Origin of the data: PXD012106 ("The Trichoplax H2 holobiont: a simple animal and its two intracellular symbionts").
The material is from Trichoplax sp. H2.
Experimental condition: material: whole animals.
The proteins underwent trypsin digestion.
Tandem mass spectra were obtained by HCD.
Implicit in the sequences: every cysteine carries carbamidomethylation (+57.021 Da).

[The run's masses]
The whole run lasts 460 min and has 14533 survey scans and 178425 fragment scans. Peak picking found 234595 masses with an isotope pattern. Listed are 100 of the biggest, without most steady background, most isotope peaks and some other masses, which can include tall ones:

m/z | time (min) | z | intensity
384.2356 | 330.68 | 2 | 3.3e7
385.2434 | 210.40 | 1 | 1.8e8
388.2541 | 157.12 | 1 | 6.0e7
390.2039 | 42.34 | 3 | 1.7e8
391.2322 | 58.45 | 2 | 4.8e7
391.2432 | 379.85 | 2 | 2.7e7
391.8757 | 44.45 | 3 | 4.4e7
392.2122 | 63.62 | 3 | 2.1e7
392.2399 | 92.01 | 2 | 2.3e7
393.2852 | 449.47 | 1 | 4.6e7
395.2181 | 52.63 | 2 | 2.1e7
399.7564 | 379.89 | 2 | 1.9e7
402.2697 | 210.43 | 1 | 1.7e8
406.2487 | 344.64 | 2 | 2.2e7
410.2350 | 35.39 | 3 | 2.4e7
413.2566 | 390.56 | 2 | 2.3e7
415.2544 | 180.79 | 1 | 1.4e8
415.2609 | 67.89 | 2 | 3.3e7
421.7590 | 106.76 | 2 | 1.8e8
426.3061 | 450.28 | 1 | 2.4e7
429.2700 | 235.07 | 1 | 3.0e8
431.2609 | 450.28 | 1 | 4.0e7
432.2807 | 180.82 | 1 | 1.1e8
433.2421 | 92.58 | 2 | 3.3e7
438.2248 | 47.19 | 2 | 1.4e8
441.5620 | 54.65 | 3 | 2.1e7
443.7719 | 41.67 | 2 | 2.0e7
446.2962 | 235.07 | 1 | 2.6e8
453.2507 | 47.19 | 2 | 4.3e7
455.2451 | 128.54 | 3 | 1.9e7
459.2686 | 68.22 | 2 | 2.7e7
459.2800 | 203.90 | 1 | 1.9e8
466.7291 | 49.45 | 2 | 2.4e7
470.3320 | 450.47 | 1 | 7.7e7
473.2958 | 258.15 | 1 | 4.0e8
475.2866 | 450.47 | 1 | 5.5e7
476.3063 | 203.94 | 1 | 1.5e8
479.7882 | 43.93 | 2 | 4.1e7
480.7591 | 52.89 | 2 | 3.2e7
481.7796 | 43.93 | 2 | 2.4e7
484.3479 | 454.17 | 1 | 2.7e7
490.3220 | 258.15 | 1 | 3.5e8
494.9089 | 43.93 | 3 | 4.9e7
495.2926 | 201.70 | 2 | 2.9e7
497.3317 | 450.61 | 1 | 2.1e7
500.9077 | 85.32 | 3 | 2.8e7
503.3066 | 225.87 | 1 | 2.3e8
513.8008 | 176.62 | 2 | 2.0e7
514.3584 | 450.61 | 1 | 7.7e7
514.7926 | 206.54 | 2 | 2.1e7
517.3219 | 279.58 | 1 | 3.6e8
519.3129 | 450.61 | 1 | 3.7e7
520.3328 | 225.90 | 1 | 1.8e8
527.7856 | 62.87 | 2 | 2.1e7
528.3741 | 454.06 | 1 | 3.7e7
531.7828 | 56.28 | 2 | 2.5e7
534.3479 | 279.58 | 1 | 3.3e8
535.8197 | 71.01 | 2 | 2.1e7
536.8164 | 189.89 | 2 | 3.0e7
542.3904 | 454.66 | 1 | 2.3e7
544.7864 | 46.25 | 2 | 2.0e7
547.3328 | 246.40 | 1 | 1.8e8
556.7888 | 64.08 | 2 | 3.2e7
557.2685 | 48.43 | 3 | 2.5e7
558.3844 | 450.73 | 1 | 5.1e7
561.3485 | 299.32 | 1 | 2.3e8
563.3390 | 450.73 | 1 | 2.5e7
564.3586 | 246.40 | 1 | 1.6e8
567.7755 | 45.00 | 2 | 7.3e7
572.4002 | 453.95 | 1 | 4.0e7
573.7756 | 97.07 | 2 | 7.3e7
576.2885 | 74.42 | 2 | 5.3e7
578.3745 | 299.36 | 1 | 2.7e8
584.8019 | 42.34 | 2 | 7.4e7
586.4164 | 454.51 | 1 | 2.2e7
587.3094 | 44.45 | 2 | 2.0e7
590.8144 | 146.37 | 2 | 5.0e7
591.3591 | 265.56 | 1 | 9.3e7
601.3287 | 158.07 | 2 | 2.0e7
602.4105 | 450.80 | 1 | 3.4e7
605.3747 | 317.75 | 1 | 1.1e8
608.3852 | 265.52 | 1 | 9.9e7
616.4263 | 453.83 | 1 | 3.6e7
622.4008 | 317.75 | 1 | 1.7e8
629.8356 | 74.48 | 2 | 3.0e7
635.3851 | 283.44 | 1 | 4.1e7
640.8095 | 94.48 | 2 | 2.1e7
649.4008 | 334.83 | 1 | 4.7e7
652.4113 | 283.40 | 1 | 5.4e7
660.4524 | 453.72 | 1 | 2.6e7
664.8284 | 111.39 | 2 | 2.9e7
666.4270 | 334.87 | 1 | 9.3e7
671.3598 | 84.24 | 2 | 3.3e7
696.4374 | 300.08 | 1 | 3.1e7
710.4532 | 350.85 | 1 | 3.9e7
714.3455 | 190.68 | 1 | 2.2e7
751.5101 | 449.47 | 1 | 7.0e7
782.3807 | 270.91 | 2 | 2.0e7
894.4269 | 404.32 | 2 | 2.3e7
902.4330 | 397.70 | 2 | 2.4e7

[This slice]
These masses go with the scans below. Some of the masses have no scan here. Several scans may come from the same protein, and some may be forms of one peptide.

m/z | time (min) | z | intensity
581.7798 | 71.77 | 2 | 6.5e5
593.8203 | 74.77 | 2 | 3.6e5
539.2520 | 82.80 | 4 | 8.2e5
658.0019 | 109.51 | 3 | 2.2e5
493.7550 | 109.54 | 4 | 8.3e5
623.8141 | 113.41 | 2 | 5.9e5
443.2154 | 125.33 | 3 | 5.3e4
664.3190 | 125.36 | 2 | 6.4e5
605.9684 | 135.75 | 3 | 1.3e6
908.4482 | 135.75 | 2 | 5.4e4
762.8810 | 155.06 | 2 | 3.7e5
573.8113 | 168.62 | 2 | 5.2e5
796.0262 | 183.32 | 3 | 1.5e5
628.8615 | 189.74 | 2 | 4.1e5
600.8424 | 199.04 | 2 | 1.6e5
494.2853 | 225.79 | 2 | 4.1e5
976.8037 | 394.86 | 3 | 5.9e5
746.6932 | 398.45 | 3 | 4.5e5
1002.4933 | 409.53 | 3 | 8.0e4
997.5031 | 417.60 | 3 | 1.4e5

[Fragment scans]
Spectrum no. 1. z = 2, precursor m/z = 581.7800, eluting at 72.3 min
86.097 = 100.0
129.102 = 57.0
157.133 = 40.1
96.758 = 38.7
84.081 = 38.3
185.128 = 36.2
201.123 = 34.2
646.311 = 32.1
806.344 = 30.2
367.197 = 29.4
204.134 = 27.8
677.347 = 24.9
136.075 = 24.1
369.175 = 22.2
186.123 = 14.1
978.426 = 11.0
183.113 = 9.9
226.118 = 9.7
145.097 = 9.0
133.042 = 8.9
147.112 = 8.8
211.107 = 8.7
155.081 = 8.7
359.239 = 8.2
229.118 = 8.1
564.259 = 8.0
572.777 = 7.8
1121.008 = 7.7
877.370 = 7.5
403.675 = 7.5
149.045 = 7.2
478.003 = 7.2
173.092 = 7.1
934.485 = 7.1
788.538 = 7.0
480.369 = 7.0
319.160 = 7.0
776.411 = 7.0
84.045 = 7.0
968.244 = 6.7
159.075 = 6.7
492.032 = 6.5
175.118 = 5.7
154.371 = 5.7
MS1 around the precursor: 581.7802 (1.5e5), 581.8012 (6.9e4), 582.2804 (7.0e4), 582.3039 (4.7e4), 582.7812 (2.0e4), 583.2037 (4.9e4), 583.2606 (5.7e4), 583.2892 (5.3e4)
Peak identities: 175.12 y1, 359.24 y3, 646.31 y6, 806.34 y7, 403.68 y7²⁺, 978.43 y9, 185.13 b2, 157.13 a2, 572.78 parent-H2O²⁺, 86.10 imm. L/I, 133.04 imm. C(cam)
Match: IATACGDDAIR
Conf.: firm, 99%

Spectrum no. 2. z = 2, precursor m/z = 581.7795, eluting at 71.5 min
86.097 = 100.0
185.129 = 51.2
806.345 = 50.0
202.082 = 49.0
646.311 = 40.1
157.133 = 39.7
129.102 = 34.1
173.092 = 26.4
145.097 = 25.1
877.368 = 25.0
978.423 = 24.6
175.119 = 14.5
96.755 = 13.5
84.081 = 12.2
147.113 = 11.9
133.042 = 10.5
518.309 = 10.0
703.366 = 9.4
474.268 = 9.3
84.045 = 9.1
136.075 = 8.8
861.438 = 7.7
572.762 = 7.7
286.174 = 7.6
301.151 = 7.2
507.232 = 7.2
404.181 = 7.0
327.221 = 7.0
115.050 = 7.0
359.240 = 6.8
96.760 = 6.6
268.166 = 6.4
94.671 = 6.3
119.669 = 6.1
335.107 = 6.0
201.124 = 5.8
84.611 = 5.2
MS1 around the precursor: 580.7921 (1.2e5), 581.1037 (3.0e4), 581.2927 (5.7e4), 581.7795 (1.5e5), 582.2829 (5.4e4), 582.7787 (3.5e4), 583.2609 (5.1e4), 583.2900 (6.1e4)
The same precursor as scan 1. Shared peaks include scan 1's b2, y1, y3, y6, y7 and y9.
Peak identities: 175.12 y1, 359.24 y3, 474.27 y4, 646.31 y6, 806.35 y7, 877.37 y8, 978.42 y9, 185.13 b2, 286.17 b3, 268.17 b3-H2O, 157.13 a2, 145.10 int. AT-CO, 173.09 int. AT, 86.10 imm. L/I, 133.04 imm. C(cam)
Match: IATACGDDAIR
Conf.: firm, 99%

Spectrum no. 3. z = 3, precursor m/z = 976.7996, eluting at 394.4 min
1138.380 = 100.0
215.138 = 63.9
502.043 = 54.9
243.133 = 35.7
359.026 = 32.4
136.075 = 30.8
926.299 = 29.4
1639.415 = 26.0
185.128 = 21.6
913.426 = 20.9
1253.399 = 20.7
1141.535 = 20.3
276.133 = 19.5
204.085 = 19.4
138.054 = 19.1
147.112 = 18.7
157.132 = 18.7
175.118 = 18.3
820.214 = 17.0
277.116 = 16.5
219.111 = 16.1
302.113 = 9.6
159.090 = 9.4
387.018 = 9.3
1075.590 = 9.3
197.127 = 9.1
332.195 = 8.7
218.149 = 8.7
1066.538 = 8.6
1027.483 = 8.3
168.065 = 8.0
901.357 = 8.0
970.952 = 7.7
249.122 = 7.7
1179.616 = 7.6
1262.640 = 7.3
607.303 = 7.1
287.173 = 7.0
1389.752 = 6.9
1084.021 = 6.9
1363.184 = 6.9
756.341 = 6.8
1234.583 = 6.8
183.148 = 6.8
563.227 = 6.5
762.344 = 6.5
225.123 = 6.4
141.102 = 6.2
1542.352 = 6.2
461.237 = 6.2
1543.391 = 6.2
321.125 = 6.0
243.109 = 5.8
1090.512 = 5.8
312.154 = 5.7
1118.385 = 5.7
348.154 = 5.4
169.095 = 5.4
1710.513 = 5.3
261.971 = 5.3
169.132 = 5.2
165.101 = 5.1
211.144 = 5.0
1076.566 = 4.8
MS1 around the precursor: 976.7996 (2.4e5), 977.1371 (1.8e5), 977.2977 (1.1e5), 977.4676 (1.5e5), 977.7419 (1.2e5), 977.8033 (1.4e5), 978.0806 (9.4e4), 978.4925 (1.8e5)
Peak identities: 147.11 y1, 218.15 y2, 1075.59 y9, 913.43 y15²⁺, 970.95 y16²⁺, 1027.48 y17²⁺, 1084.02 y18²⁺, 1141.54 y19²⁺, 1234.58 y20²⁺, 185.13 b2, 332.20 b3, 461.24 b4, 762.34 b6, 157.13 a2, 348.15 int. AFE, 136.08 imm. Y, 159.09 imm. W
Match: IAFEWDLLDYEAEEEPLRAQYEAK
Conf.: good, 90%

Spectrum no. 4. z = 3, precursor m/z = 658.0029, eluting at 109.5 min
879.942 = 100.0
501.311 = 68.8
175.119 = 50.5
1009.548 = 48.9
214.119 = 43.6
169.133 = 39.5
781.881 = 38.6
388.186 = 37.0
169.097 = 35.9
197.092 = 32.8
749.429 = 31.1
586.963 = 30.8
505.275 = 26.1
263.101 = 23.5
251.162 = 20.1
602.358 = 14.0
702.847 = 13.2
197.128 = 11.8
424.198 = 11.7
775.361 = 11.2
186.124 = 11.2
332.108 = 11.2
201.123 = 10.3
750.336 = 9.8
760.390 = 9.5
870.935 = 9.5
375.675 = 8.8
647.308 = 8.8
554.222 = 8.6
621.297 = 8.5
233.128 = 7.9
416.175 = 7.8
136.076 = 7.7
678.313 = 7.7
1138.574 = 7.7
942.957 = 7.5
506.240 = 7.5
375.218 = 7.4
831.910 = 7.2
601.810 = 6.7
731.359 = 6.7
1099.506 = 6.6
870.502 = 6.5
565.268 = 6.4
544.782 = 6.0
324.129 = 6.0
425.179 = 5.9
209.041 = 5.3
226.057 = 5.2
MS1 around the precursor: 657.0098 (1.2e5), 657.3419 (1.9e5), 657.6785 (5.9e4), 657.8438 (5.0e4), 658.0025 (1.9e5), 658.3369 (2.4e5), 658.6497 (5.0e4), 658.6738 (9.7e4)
Peak identities: 175.12 y1, 501.31 y4, 251.16 y4²⁺, 602.36 y5, 749.43 y6, 375.22 y6²⁺, 1009.55 y8, 505.28 y8²⁺, 1138.57 y9, 702.85 y11²⁺, 731.36 y12²⁺, 781.88 y13²⁺, 879.94 y15²⁺, 586.96 y15³⁺, 214.12 b2, 870.94 y15-H2O²⁺, 197.09 b2-NH3, 186.12 a2, 169.13 int. PV-CO, 197.13 int. PV, 201.12 int. VT, 324.13 int. GHE, 425.18 int. TGHE, 621.30 int. PVTGHE, 136.08 imm. Y
Match: VNPVTGHEEPYFTPTKR
Conf.: firm, 99%

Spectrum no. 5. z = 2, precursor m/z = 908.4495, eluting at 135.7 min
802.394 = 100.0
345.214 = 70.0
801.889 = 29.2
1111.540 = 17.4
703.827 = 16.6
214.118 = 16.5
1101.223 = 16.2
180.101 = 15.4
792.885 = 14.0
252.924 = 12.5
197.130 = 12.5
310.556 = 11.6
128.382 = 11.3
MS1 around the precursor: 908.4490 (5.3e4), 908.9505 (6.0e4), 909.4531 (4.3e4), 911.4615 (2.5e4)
Against scan 4, the neutral mass is about 156.10 Da lighter. The peaks in common include scan 4's b2. Moved by the same mass, divided by the ion's charge: that scan's y4 to 345.21 (y3 here), y13²⁺ to 703.83 (y12²⁺ here), y15²⁺ to 801.89 (y14²⁺ here).
Peak identities: 345.21 y3, 1111.54 y9, 703.83 y12²⁺, 801.89 y14²⁺, 214.12 b2, 792.89 y14-H2O²⁺, 197.13 int. PV
Match: VNPVTGHEEPYFTPTK
Conf.: good, 90%

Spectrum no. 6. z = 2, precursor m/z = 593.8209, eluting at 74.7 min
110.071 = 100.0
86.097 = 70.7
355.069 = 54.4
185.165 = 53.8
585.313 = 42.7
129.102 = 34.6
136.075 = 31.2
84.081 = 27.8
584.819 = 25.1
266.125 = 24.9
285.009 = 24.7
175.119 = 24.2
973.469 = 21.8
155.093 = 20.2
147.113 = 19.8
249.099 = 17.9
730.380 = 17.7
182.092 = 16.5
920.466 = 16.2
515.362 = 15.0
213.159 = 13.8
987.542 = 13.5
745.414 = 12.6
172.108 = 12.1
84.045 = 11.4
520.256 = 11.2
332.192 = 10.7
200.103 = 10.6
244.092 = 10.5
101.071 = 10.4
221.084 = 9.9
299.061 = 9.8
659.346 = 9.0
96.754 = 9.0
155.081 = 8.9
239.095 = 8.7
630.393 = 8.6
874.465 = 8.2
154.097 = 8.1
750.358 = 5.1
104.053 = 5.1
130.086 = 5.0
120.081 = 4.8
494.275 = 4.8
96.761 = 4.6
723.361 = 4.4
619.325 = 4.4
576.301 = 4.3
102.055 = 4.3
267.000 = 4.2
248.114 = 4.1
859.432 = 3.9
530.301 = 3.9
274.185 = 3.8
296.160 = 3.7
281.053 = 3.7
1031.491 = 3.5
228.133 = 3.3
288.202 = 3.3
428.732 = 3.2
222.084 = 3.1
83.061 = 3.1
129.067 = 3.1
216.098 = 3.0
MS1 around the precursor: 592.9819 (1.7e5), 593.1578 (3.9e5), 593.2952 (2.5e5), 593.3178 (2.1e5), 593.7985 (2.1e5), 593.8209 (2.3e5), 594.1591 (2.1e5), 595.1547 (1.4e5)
Peak identities: 175.12 y1, 274.19 y2, 515.36 y4, 630.39 y5, 745.41 y6, 874.47 y7, 987.54 y8, 494.28 y8²⁺, 200.10 b2, 428.73 y7-H2O²⁺, 182.09 b2-H2O, 296.16 b3-NH3, 101.07 a1, 172.11 a2, 584.82 parent-H2O²⁺, 585.31 parent-NH3²⁺, 84.05 imm. E-H2O, 84.08 imm. K-NH3, 86.10 imm. L/I, 102.06 imm. E
Match: QALEDDKLVR
Conf.: good, 90%
Likely also present: VINEAEQNLR [z=2] - 213.16 b2, 288.20 y2, 530.30 y4, 659.35 y5, 730.38 y6, 973.47 y8

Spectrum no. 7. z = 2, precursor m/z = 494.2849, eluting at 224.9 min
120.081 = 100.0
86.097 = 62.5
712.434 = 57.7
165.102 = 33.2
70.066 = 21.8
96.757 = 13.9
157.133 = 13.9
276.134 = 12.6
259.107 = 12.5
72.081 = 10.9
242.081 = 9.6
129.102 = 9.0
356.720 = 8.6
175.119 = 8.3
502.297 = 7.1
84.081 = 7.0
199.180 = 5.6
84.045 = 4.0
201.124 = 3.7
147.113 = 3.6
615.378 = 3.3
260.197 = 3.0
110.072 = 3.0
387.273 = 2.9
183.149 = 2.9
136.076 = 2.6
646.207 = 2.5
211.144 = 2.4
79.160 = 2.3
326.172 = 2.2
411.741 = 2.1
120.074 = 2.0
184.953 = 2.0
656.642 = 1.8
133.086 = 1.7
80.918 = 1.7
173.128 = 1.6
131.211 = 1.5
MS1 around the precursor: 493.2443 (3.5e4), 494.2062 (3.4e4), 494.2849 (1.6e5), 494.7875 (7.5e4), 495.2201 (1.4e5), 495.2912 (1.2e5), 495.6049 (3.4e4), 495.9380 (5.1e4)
Peak identities: 175.12 y1, 387.27 y3, 502.30 y4, 615.38 y5, 712.43 y6, 356.72 y6²⁺, 276.13 b2, 411.74 y7-H2O²⁺, 259.11 b2-NH3, 183.15 int. PL-CO, 211.14 int. PL, 326.17 int. PLD, 70.07 imm. P, 72.08 imm. V, 84.05 imm. Q-NH3, 86.10 imm. L/I, 120.08 imm. F
Match: FQPLDLVR
Conf.: firm, 99%

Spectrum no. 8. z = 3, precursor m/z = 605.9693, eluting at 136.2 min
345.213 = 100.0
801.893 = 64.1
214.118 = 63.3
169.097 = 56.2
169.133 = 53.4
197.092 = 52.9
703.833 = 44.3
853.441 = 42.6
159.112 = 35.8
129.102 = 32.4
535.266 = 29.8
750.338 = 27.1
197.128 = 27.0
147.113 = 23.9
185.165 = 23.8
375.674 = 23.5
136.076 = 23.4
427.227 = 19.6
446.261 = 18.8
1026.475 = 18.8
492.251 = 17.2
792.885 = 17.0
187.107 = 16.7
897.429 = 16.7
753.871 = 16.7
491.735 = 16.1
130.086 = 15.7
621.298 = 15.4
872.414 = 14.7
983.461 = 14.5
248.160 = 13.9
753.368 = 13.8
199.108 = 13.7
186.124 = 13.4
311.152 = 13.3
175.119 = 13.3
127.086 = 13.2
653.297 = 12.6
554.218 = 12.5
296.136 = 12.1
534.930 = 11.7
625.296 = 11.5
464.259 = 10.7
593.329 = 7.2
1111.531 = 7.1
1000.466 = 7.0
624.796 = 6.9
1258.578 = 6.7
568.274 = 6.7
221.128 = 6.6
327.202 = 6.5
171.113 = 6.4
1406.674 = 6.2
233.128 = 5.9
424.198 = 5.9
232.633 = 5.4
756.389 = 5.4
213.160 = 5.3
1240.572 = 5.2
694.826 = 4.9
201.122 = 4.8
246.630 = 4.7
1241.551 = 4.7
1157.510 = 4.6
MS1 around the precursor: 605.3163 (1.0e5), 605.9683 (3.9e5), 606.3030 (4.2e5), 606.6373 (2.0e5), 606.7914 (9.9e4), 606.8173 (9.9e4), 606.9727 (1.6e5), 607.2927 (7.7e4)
The same neutral mass as scan 5, at another charge and at about the same time. Shared peaks include scan 5's b2, y3, y9, y12²⁺ and y14²⁺.
Peak identities: 147.11 y1, 248.16 y2, 345.21 y3, 446.26 y4, 593.33 y5, 756.39 y6, 853.44 y7, 427.23 y7²⁺, 1111.53 y9, 624.80 y10²⁺, 703.83 y12²⁺, 753.37 y13²⁺, 801.89 y14²⁺, 534.93 y14³⁺, 214.12 b2, 129.10 y1-H2O, 130.09 y1-NH3, 327.20 y3-H2O, 694.83 y12-H2O²⁺, 792.89 y14-H2O²⁺, 197.09 b2-NH3, 186.12 a2, 169.13 int. PV-CO, 171.11 int. TP-CO, 197.13 int. PV, 199.11 int. TP, 201.12 int. VT, 296.14 int. TGH, 621.30 int. PVTGHE, 136.08 imm. Y, 753.87 y13²⁺ 13C
Match: VNPVTGHEEPYFTPTK
Conf.: firm, 99%

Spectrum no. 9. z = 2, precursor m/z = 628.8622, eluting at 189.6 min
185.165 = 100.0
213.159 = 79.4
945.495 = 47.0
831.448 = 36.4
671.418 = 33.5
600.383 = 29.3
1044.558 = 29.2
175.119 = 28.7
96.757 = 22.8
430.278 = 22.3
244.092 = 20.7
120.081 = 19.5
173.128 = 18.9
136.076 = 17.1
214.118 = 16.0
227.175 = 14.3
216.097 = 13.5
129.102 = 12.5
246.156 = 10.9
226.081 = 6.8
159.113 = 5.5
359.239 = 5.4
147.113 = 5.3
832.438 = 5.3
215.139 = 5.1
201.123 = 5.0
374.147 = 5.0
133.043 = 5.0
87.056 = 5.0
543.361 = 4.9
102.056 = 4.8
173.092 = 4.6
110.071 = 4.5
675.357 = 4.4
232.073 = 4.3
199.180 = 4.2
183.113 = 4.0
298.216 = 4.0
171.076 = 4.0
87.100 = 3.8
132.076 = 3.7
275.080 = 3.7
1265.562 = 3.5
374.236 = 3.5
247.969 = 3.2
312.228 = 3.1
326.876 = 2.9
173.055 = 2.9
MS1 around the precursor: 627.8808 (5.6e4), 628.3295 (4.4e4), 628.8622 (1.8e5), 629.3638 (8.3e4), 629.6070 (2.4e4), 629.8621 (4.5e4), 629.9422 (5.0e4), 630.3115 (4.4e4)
Peak identities: 175.12 y1, 246.16 y2, 359.24 y3, 430.28 y4, 543.36 y5, 600.38 y6, 671.42 y7, 831.45 y8, 945.50 y9, 1044.56 y10, 213.16 b2, 312.23 b3, 185.17 a2, 214.12 int. VN, 232.07 int. CA, 275.08 int. NC, 374.15 int. VNC, 87.06 imm. N, 133.04 imm. C(cam)
Match: LVVNCAGIALAR
Conf.: firm, 99%

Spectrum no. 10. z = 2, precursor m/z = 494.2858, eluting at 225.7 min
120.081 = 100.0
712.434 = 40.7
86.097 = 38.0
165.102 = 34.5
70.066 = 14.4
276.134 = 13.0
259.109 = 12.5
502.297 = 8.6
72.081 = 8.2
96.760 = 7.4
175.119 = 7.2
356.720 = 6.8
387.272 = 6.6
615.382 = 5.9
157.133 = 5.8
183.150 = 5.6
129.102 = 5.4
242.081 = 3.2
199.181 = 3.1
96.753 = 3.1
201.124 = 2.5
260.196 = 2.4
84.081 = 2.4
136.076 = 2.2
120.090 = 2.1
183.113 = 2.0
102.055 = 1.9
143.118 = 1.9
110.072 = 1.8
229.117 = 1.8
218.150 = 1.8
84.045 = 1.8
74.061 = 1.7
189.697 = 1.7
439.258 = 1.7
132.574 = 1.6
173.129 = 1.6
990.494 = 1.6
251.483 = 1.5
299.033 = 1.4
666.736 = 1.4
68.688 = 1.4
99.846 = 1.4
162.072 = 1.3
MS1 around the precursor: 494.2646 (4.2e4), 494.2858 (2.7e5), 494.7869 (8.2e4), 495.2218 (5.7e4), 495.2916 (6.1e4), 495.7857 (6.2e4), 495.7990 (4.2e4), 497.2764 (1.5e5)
The same precursor as scan 7. The peaks in common include that scan's b2, y1, y3, y4, y5, y6 and y6²⁺.
Peak identities: 175.12 y1, 387.27 y3, 502.30 y4, 615.38 y5, 712.43 y6, 356.72 y6²⁺, 276.13 b2, 259.11 b2-NH3, 201.12 int. LD-CO, 229.12 int. LD, 439.26 int. PLDL, 70.07 imm. P, 72.08 imm. V, 84.05 imm. Q-NH3, 86.10 imm. L/I, 120.08 imm. F
Match: FQPLDLVR
Conf.: firm, 99%

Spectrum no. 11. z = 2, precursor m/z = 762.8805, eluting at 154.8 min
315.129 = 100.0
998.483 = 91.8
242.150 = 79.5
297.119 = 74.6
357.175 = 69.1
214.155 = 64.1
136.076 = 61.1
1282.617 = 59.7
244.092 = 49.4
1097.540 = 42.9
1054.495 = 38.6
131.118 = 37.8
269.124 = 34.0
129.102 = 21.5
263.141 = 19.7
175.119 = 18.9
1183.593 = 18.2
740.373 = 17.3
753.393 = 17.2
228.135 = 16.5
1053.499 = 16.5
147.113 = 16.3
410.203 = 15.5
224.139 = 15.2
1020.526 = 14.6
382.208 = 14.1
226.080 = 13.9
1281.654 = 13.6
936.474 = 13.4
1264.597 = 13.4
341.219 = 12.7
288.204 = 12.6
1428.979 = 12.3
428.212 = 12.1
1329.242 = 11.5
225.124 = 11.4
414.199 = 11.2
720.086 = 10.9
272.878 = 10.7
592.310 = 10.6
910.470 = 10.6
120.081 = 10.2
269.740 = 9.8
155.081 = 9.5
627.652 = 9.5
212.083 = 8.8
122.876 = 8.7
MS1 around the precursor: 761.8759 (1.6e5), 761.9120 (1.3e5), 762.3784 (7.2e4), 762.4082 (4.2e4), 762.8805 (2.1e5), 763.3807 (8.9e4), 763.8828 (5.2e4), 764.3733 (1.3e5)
Peak identities: 147.11 y1, 998.48 y9, 1097.54 y10, 1281.65 y12, 244.09 b2, 315.13 b3, 428.21 b4, 129.10 y1-H2O, 226.08 b2-H2O, 297.12 b3-H2O, 410.20 b4-H2O, 136.08 imm. Y
Match: ENALVSASYDNTIK
Conf.: good, 90%

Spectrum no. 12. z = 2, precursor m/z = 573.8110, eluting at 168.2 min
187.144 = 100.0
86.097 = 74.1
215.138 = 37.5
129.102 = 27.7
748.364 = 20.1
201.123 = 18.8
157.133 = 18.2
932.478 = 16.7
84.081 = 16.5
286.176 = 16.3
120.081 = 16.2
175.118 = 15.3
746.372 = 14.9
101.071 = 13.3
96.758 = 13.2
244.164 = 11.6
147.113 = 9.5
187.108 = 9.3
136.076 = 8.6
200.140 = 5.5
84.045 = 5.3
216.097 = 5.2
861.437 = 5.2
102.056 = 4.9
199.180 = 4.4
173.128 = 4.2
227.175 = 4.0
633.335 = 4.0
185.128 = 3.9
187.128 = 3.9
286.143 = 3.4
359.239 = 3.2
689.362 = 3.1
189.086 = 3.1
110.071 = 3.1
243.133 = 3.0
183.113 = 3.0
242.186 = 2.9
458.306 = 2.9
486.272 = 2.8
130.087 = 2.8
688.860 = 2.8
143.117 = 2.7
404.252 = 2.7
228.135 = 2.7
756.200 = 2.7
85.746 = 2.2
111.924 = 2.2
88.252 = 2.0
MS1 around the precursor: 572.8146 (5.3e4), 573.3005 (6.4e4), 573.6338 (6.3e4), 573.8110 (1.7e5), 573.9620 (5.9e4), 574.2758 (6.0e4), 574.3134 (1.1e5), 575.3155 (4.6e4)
Peak identities: 147.11 y1, 244.16 y2, 486.27 y4, 633.34 y5, 748.36 y6, 861.44 y7, 932.48 y8, 215.14 b2, 286.18 b3, 129.10 y1-H2O, 130.09 y1-NH3, 187.14 a2, 157.13 int. LA-CO, 185.13 int. LA, 84.05 imm. Q-NH3, 84.08 imm. K-NH3, 86.10 imm. L/I, 101.07 imm. Q, 120.08 imm. F
Match: TLAIDFNQPK
Conf.: firm, 99%

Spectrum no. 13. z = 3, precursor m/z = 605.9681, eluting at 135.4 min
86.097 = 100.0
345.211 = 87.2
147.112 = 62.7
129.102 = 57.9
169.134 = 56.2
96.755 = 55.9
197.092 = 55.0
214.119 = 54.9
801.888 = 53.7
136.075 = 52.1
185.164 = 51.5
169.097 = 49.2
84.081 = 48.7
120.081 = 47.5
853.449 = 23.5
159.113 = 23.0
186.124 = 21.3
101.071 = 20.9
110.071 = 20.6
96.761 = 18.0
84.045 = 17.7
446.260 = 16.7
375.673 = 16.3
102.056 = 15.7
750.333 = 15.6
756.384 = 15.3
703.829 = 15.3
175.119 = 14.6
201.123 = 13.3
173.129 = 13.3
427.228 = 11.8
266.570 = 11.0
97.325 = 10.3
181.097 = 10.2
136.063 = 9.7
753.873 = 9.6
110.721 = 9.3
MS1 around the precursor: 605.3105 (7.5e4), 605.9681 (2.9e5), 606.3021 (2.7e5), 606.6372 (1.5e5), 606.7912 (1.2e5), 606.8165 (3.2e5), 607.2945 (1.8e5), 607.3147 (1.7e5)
The same neutral mass as scan 5, at another charge and at about the same time. The peaks in common include scan 5's b2, y3, y12²⁺ and y14²⁺.
Peak identities: 147.11 y1, 345.21 y3, 446.26 y4, 756.38 y6, 853.45 y7, 427.23 y7²⁺, 703.83 y12²⁺, 801.89 y14²⁺, 214.12 b2, 129.10 y1-H2O, 197.09 b2-NH3, 186.12 a2, 173.13 int. VT-CO, 201.12 int. VT, 84.05 imm. E-H2O, 84.08 imm. K-NH3, 102.06 imm. E, 110.07 imm. H, 120.08 imm. F, 136.08 imm. Y
Match: VNPVTGHEEPYFTPTK
Conf.: good, 90%

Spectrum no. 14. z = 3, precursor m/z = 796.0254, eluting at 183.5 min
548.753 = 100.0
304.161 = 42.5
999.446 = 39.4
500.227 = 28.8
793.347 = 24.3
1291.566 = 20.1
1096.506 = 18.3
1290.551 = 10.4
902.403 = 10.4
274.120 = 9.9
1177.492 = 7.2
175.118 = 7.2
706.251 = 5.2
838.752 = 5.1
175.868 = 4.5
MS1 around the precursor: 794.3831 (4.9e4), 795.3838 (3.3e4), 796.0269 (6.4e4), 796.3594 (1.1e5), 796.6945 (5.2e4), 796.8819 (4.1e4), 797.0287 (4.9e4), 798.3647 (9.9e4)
Peak identities: 175.12 y1, 304.16 y2, 902.40 y9, 999.45 y10, 500.23 y10²⁺, 1096.51 y11, 548.75 y11²⁺, 274.12 b2, 706.25 b6, 1177.49 b10
Match: LCADDMVKDELPPGAGSNPDER
Conf.: good, 90%

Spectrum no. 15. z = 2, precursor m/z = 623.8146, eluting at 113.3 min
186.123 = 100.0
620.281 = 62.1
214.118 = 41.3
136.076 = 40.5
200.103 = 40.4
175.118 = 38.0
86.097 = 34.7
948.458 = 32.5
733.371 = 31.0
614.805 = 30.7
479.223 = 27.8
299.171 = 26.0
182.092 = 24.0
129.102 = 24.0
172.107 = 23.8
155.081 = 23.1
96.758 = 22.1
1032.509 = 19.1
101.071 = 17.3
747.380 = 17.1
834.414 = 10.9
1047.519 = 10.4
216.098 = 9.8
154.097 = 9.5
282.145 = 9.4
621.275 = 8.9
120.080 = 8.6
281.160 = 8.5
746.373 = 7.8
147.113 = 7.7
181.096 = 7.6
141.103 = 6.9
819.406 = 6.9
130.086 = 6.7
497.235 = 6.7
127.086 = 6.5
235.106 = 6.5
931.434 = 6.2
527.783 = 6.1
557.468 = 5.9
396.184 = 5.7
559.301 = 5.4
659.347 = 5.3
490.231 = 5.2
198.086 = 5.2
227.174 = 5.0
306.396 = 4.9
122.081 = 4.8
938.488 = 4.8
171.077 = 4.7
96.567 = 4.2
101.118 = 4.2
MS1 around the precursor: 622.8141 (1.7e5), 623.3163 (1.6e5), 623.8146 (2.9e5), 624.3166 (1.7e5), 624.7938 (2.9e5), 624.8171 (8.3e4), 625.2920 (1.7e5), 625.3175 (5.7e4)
Peak identities: 175.12 y1, 620.28 y5, 733.37 y6, 834.41 y7, 948.46 y8, 1047.52 y9, 200.10 b2, 299.17 b3, 931.43 y8-NH3, 182.09 b2-H2O, 281.16 b3-H2O, 282.15 b3-NH3, 396.18 b4-NH3, 497.24 b5-NH3, 101.07 a1, 172.11 a2, 614.81 parent-H2O²⁺, 186.12 int. VN-CO, 198.09 int. NT-H2O, 214.12 int. VN, 216.10 int. NT, 86.10 imm. L/I
Match: QAVNTIGLCDR
Conf.: firm, 99%

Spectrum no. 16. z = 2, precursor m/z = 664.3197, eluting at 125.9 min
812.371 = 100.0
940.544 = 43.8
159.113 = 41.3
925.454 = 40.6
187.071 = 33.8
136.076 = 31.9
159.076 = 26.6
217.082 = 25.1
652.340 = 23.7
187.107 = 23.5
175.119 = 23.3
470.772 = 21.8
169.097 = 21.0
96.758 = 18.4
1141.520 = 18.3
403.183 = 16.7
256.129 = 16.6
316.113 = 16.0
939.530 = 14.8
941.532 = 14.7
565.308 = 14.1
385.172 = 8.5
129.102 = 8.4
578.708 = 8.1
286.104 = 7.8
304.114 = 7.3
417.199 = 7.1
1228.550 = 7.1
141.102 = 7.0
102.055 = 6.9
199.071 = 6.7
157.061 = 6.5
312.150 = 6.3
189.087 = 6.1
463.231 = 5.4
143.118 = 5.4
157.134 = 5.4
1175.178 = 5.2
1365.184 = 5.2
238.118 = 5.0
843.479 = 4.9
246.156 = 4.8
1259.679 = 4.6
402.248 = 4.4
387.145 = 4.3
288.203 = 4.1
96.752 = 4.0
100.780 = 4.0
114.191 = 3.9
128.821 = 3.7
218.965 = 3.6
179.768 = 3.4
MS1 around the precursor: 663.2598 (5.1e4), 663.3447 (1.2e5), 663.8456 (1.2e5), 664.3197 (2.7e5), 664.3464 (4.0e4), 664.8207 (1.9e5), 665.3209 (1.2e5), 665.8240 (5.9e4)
Peak identities: 175.12 y1, 288.20 y2, 402.25 y3, 565.31 y4, 652.34 y5, 812.37 y6, 925.45 y7, 463.23 y7²⁺, 1141.52 y9, 1228.55 y10, 187.11 b2, 403.18 b4, 169.10 b2-H2O, 256.13 b3-H2O, 385.17 b4-H2O, 159.11 a2, 189.09 int. SE-CO, 199.07 int. SE-H2O, 217.08 int. SE, 286.10 int. SSE-H2O, 304.11 int. SSE, 417.20 int. SSEI, 102.06 imm. E, 136.08 imm. Y
Match: VSSEICSYNLR
Conf.: firm, 99%

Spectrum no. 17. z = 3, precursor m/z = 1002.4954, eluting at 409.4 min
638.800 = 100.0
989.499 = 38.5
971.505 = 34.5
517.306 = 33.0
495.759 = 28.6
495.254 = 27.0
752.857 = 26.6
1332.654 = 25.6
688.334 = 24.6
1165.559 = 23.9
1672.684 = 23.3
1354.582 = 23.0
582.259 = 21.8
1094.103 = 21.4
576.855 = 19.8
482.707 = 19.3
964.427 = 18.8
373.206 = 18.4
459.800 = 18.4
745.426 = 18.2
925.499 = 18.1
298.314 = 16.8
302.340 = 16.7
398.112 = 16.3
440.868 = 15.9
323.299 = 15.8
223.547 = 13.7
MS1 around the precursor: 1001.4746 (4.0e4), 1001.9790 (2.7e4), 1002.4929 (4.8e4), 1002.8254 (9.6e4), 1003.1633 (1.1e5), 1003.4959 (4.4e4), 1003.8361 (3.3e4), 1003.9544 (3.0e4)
Peak identities: 517.31 y5, 745.43 y7, 989.50 y9, 495.25 y9²⁺, 964.43 b8, 482.71 b8²⁺, 582.26 b10²⁺, 638.80 b11²⁺, 688.33 b12²⁺, 752.86 b13²⁺, 971.51 y9-H2O, 495.76 y9²⁺ 13C
Match: RFGDPDEFAQLVEAVVENPM[Oxidation]LN[Deamidated]GSVVR
Conf.: good, 90%

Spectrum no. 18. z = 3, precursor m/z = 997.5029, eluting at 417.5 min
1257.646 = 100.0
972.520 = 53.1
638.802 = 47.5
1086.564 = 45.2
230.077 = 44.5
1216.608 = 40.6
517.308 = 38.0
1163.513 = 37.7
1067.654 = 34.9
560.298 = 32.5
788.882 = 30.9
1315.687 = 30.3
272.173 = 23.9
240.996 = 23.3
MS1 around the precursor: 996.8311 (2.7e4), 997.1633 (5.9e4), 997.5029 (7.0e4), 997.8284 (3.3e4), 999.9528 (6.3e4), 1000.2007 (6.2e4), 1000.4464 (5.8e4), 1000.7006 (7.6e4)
Peak identities: 517.31 y5, 972.52 y9, 1086.56 y10, 1163.51 b10, 638.80 b11²⁺
Match: RFGDPDEFAQLVEAVVENPMLNGSVVR at M+2
Conf.: tentative, 60%

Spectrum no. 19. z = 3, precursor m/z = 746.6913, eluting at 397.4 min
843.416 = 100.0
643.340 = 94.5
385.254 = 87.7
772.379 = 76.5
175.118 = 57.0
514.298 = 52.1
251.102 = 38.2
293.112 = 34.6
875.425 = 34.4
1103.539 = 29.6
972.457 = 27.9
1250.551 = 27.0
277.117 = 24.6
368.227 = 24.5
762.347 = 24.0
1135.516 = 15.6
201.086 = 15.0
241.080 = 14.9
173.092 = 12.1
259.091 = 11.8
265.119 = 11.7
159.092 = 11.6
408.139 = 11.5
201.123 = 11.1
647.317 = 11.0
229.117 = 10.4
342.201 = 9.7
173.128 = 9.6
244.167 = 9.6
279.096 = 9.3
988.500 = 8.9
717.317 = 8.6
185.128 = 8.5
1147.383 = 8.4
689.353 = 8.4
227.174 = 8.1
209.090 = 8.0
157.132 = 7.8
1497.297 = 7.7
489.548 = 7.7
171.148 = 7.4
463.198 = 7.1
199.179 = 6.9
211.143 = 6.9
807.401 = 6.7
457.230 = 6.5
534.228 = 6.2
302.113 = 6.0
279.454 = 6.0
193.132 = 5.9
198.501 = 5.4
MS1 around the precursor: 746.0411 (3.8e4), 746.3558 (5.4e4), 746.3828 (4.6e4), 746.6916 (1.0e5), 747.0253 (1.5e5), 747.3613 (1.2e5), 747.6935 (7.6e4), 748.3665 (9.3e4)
Relative to scan 3, this peptide measures about 690.32 Da lighter. The peaks in common include that scan's b2 and b6. Moved by the same mass: scan 3's y9 to 385.25 (y3 here).
Peak identities: 175.12 y1, 385.25 y3, 193.13 y3²⁺, 514.30 y4, 643.34 y5, 772.38 y6, 843.42 y7, 972.46 y8, 1135.52 y9, 1250.55 y10, 185.13 b2, 647.32 b5, 762.35 b6, 875.43 b7, 988.50 b8, 1103.54 b9, 368.23 y3-NH3, 157.13 a2, 173.09 int. EA-CO, 199.18 int. LL-CO, 201.09 int. EA, 201.12 int. DL-CO, 211.14 int. PL, 227.17 int. LL, 229.12 int. DL, 241.08 int. EE-H2O, 251.10 int. DY-CO, 259.09 int. EE, 265.12 int. YE-CO, 277.12 int. FE, 279.10 int. DY, 293.11 int. YE, 302.11 int. WD, 342.20 int. DLL, 408.14 int. DYE, 457.23 int. DLLD, 463.20 int. FEW, 159.09 imm. W
Match: IAFEWDLLDYEAEEEPLR
Conf.: firm, 99%

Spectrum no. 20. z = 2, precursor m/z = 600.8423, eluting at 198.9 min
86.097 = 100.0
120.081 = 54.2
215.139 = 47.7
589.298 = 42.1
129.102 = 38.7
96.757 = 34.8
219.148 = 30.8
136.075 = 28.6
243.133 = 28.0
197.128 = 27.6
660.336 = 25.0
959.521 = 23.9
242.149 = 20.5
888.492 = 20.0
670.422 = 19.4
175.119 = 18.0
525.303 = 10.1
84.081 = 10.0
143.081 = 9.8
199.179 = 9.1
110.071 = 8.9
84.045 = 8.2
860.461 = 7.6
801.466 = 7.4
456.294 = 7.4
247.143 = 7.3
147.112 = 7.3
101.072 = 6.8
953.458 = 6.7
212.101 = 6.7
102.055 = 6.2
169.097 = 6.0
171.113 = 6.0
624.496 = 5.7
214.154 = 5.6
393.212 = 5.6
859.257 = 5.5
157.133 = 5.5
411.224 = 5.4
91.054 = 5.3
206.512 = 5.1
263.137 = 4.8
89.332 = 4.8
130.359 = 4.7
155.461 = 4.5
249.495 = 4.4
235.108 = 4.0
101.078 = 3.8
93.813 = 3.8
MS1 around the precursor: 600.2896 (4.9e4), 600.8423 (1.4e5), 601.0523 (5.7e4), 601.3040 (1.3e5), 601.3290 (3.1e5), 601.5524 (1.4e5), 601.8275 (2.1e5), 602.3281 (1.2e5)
Peak identities: 175.12 y1, 456.29 y4, 670.42 y6, 801.47 y7, 888.49 y8, 959.52 y9, 143.08 b2, 242.15 b3, 214.15 a3, 86.10 imm. L/I
Match: AAVASMTLPIAR
Conf.: firm, 99%

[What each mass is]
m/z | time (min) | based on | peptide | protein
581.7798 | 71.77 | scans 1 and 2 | IATACGDDAIR | TRIADDRAFT_20668
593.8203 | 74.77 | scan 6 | QALEDDKLVR | Anoctamin (B3RRJ5)
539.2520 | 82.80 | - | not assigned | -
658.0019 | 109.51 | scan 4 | VNPVTGHEEPYFTPTKR | Anoctamin (B3RRJ5)
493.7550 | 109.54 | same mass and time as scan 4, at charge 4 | VNPVTGHEEPYFTPTKR | Anoctamin (B3RRJ5)
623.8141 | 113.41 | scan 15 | QAVNTIGLCDR | Steroid dehydrogenase (B3RWI0)
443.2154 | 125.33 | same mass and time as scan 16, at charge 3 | VSSEICSYNLR | Anoctamin (B3RRJ5)
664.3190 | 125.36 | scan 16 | VSSEICSYNLR | Anoctamin (B3RRJ5)
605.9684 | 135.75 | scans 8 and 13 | VNPVTGHEEPYFTPTK | Anoctamin (B3RRJ5)
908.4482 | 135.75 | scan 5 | VNPVTGHEEPYFTPTK | Anoctamin (B3RRJ5)
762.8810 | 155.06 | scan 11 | ENALVSASYDNTIK | TRIADDRAFT_20668
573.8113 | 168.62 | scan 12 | TLAIDFNQPK | Steroid dehydrogenase (B3RWI0)
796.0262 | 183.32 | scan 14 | LCADDMVKDELPPGAGSNPDER | 3-hydroxyacyl-CoA dehydrogenase type-2 (B3SD51)
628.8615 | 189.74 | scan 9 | LVVNCAGIALAR | 3-hydroxyacyl-CoA dehydrogenase type-2 (B3SD51)
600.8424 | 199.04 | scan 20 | AAVASMTLPIAR | 3-hydroxyacyl-CoA dehydrogenase type-2 (B3SD51)
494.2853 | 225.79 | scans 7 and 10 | FQPLDLVR | Anoctamin (B3RRJ5)
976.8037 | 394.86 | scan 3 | IAFEWDLLDYEAEEEPLRAQYEAK | Anoctamin (B3RRJ5)
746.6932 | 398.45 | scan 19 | IAFEWDLLDYEAEEEPLR | Anoctamin (B3RRJ5)
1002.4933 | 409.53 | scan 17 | RFGDPDEFAQLVEAVVENPM[Oxidation]LN[Deamidated]GSVVR | 3-hydroxyacyl-CoA dehydrogenase type-2 (B3SD51)
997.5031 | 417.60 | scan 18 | RFGDPDEFAQLVEAVVENPMLNGSVVR at M+2 (uncertain) | 3-hydroxyacyl-CoA dehydrogenase type-2 (B3SD51), if the peptide is right

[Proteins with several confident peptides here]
- Scans 1, 2 and 11: 2 peptides of Probable cytosolic iron-sulfur protein assembly protein CIAO1 homolog (TRIADDRAFT_20668, B3RNR8, Trichoplax adhaerens). These scans cover residues 147-160 and 244-254 of its 313 residues.
- Scans 3, 4, 5, 6, 7, 8, 10, 13, 16 and 19: 7 peptides of Anoctamin (TRIADDRAFT_54261, B3RRJ5, Trichoplax adhaerens). These scans cover residues 318-325, 369-379, 421-444, 453-469 and 886-895 of its 900 residues.
- Scans 9, 14, 17 and 20: 4 peptides of 3-hydroxyacyl-CoA dehydrogenase type-2 (TRIADDRAFT_51183, B3SD51, Trichoplax adhaerens). These scans cover residues 83-94, 125-146, 172-183 and 226-252 of its 260 residues. Scan 18 may belong here too.
- Scans 12 and 15: 2 peptides of Steroid dehydrogenase (TRIADDRAFT_26050, B3RWI0, Trichoplax adhaerens). These scans cover residues 99-108 and 252-262 of its 307 residues.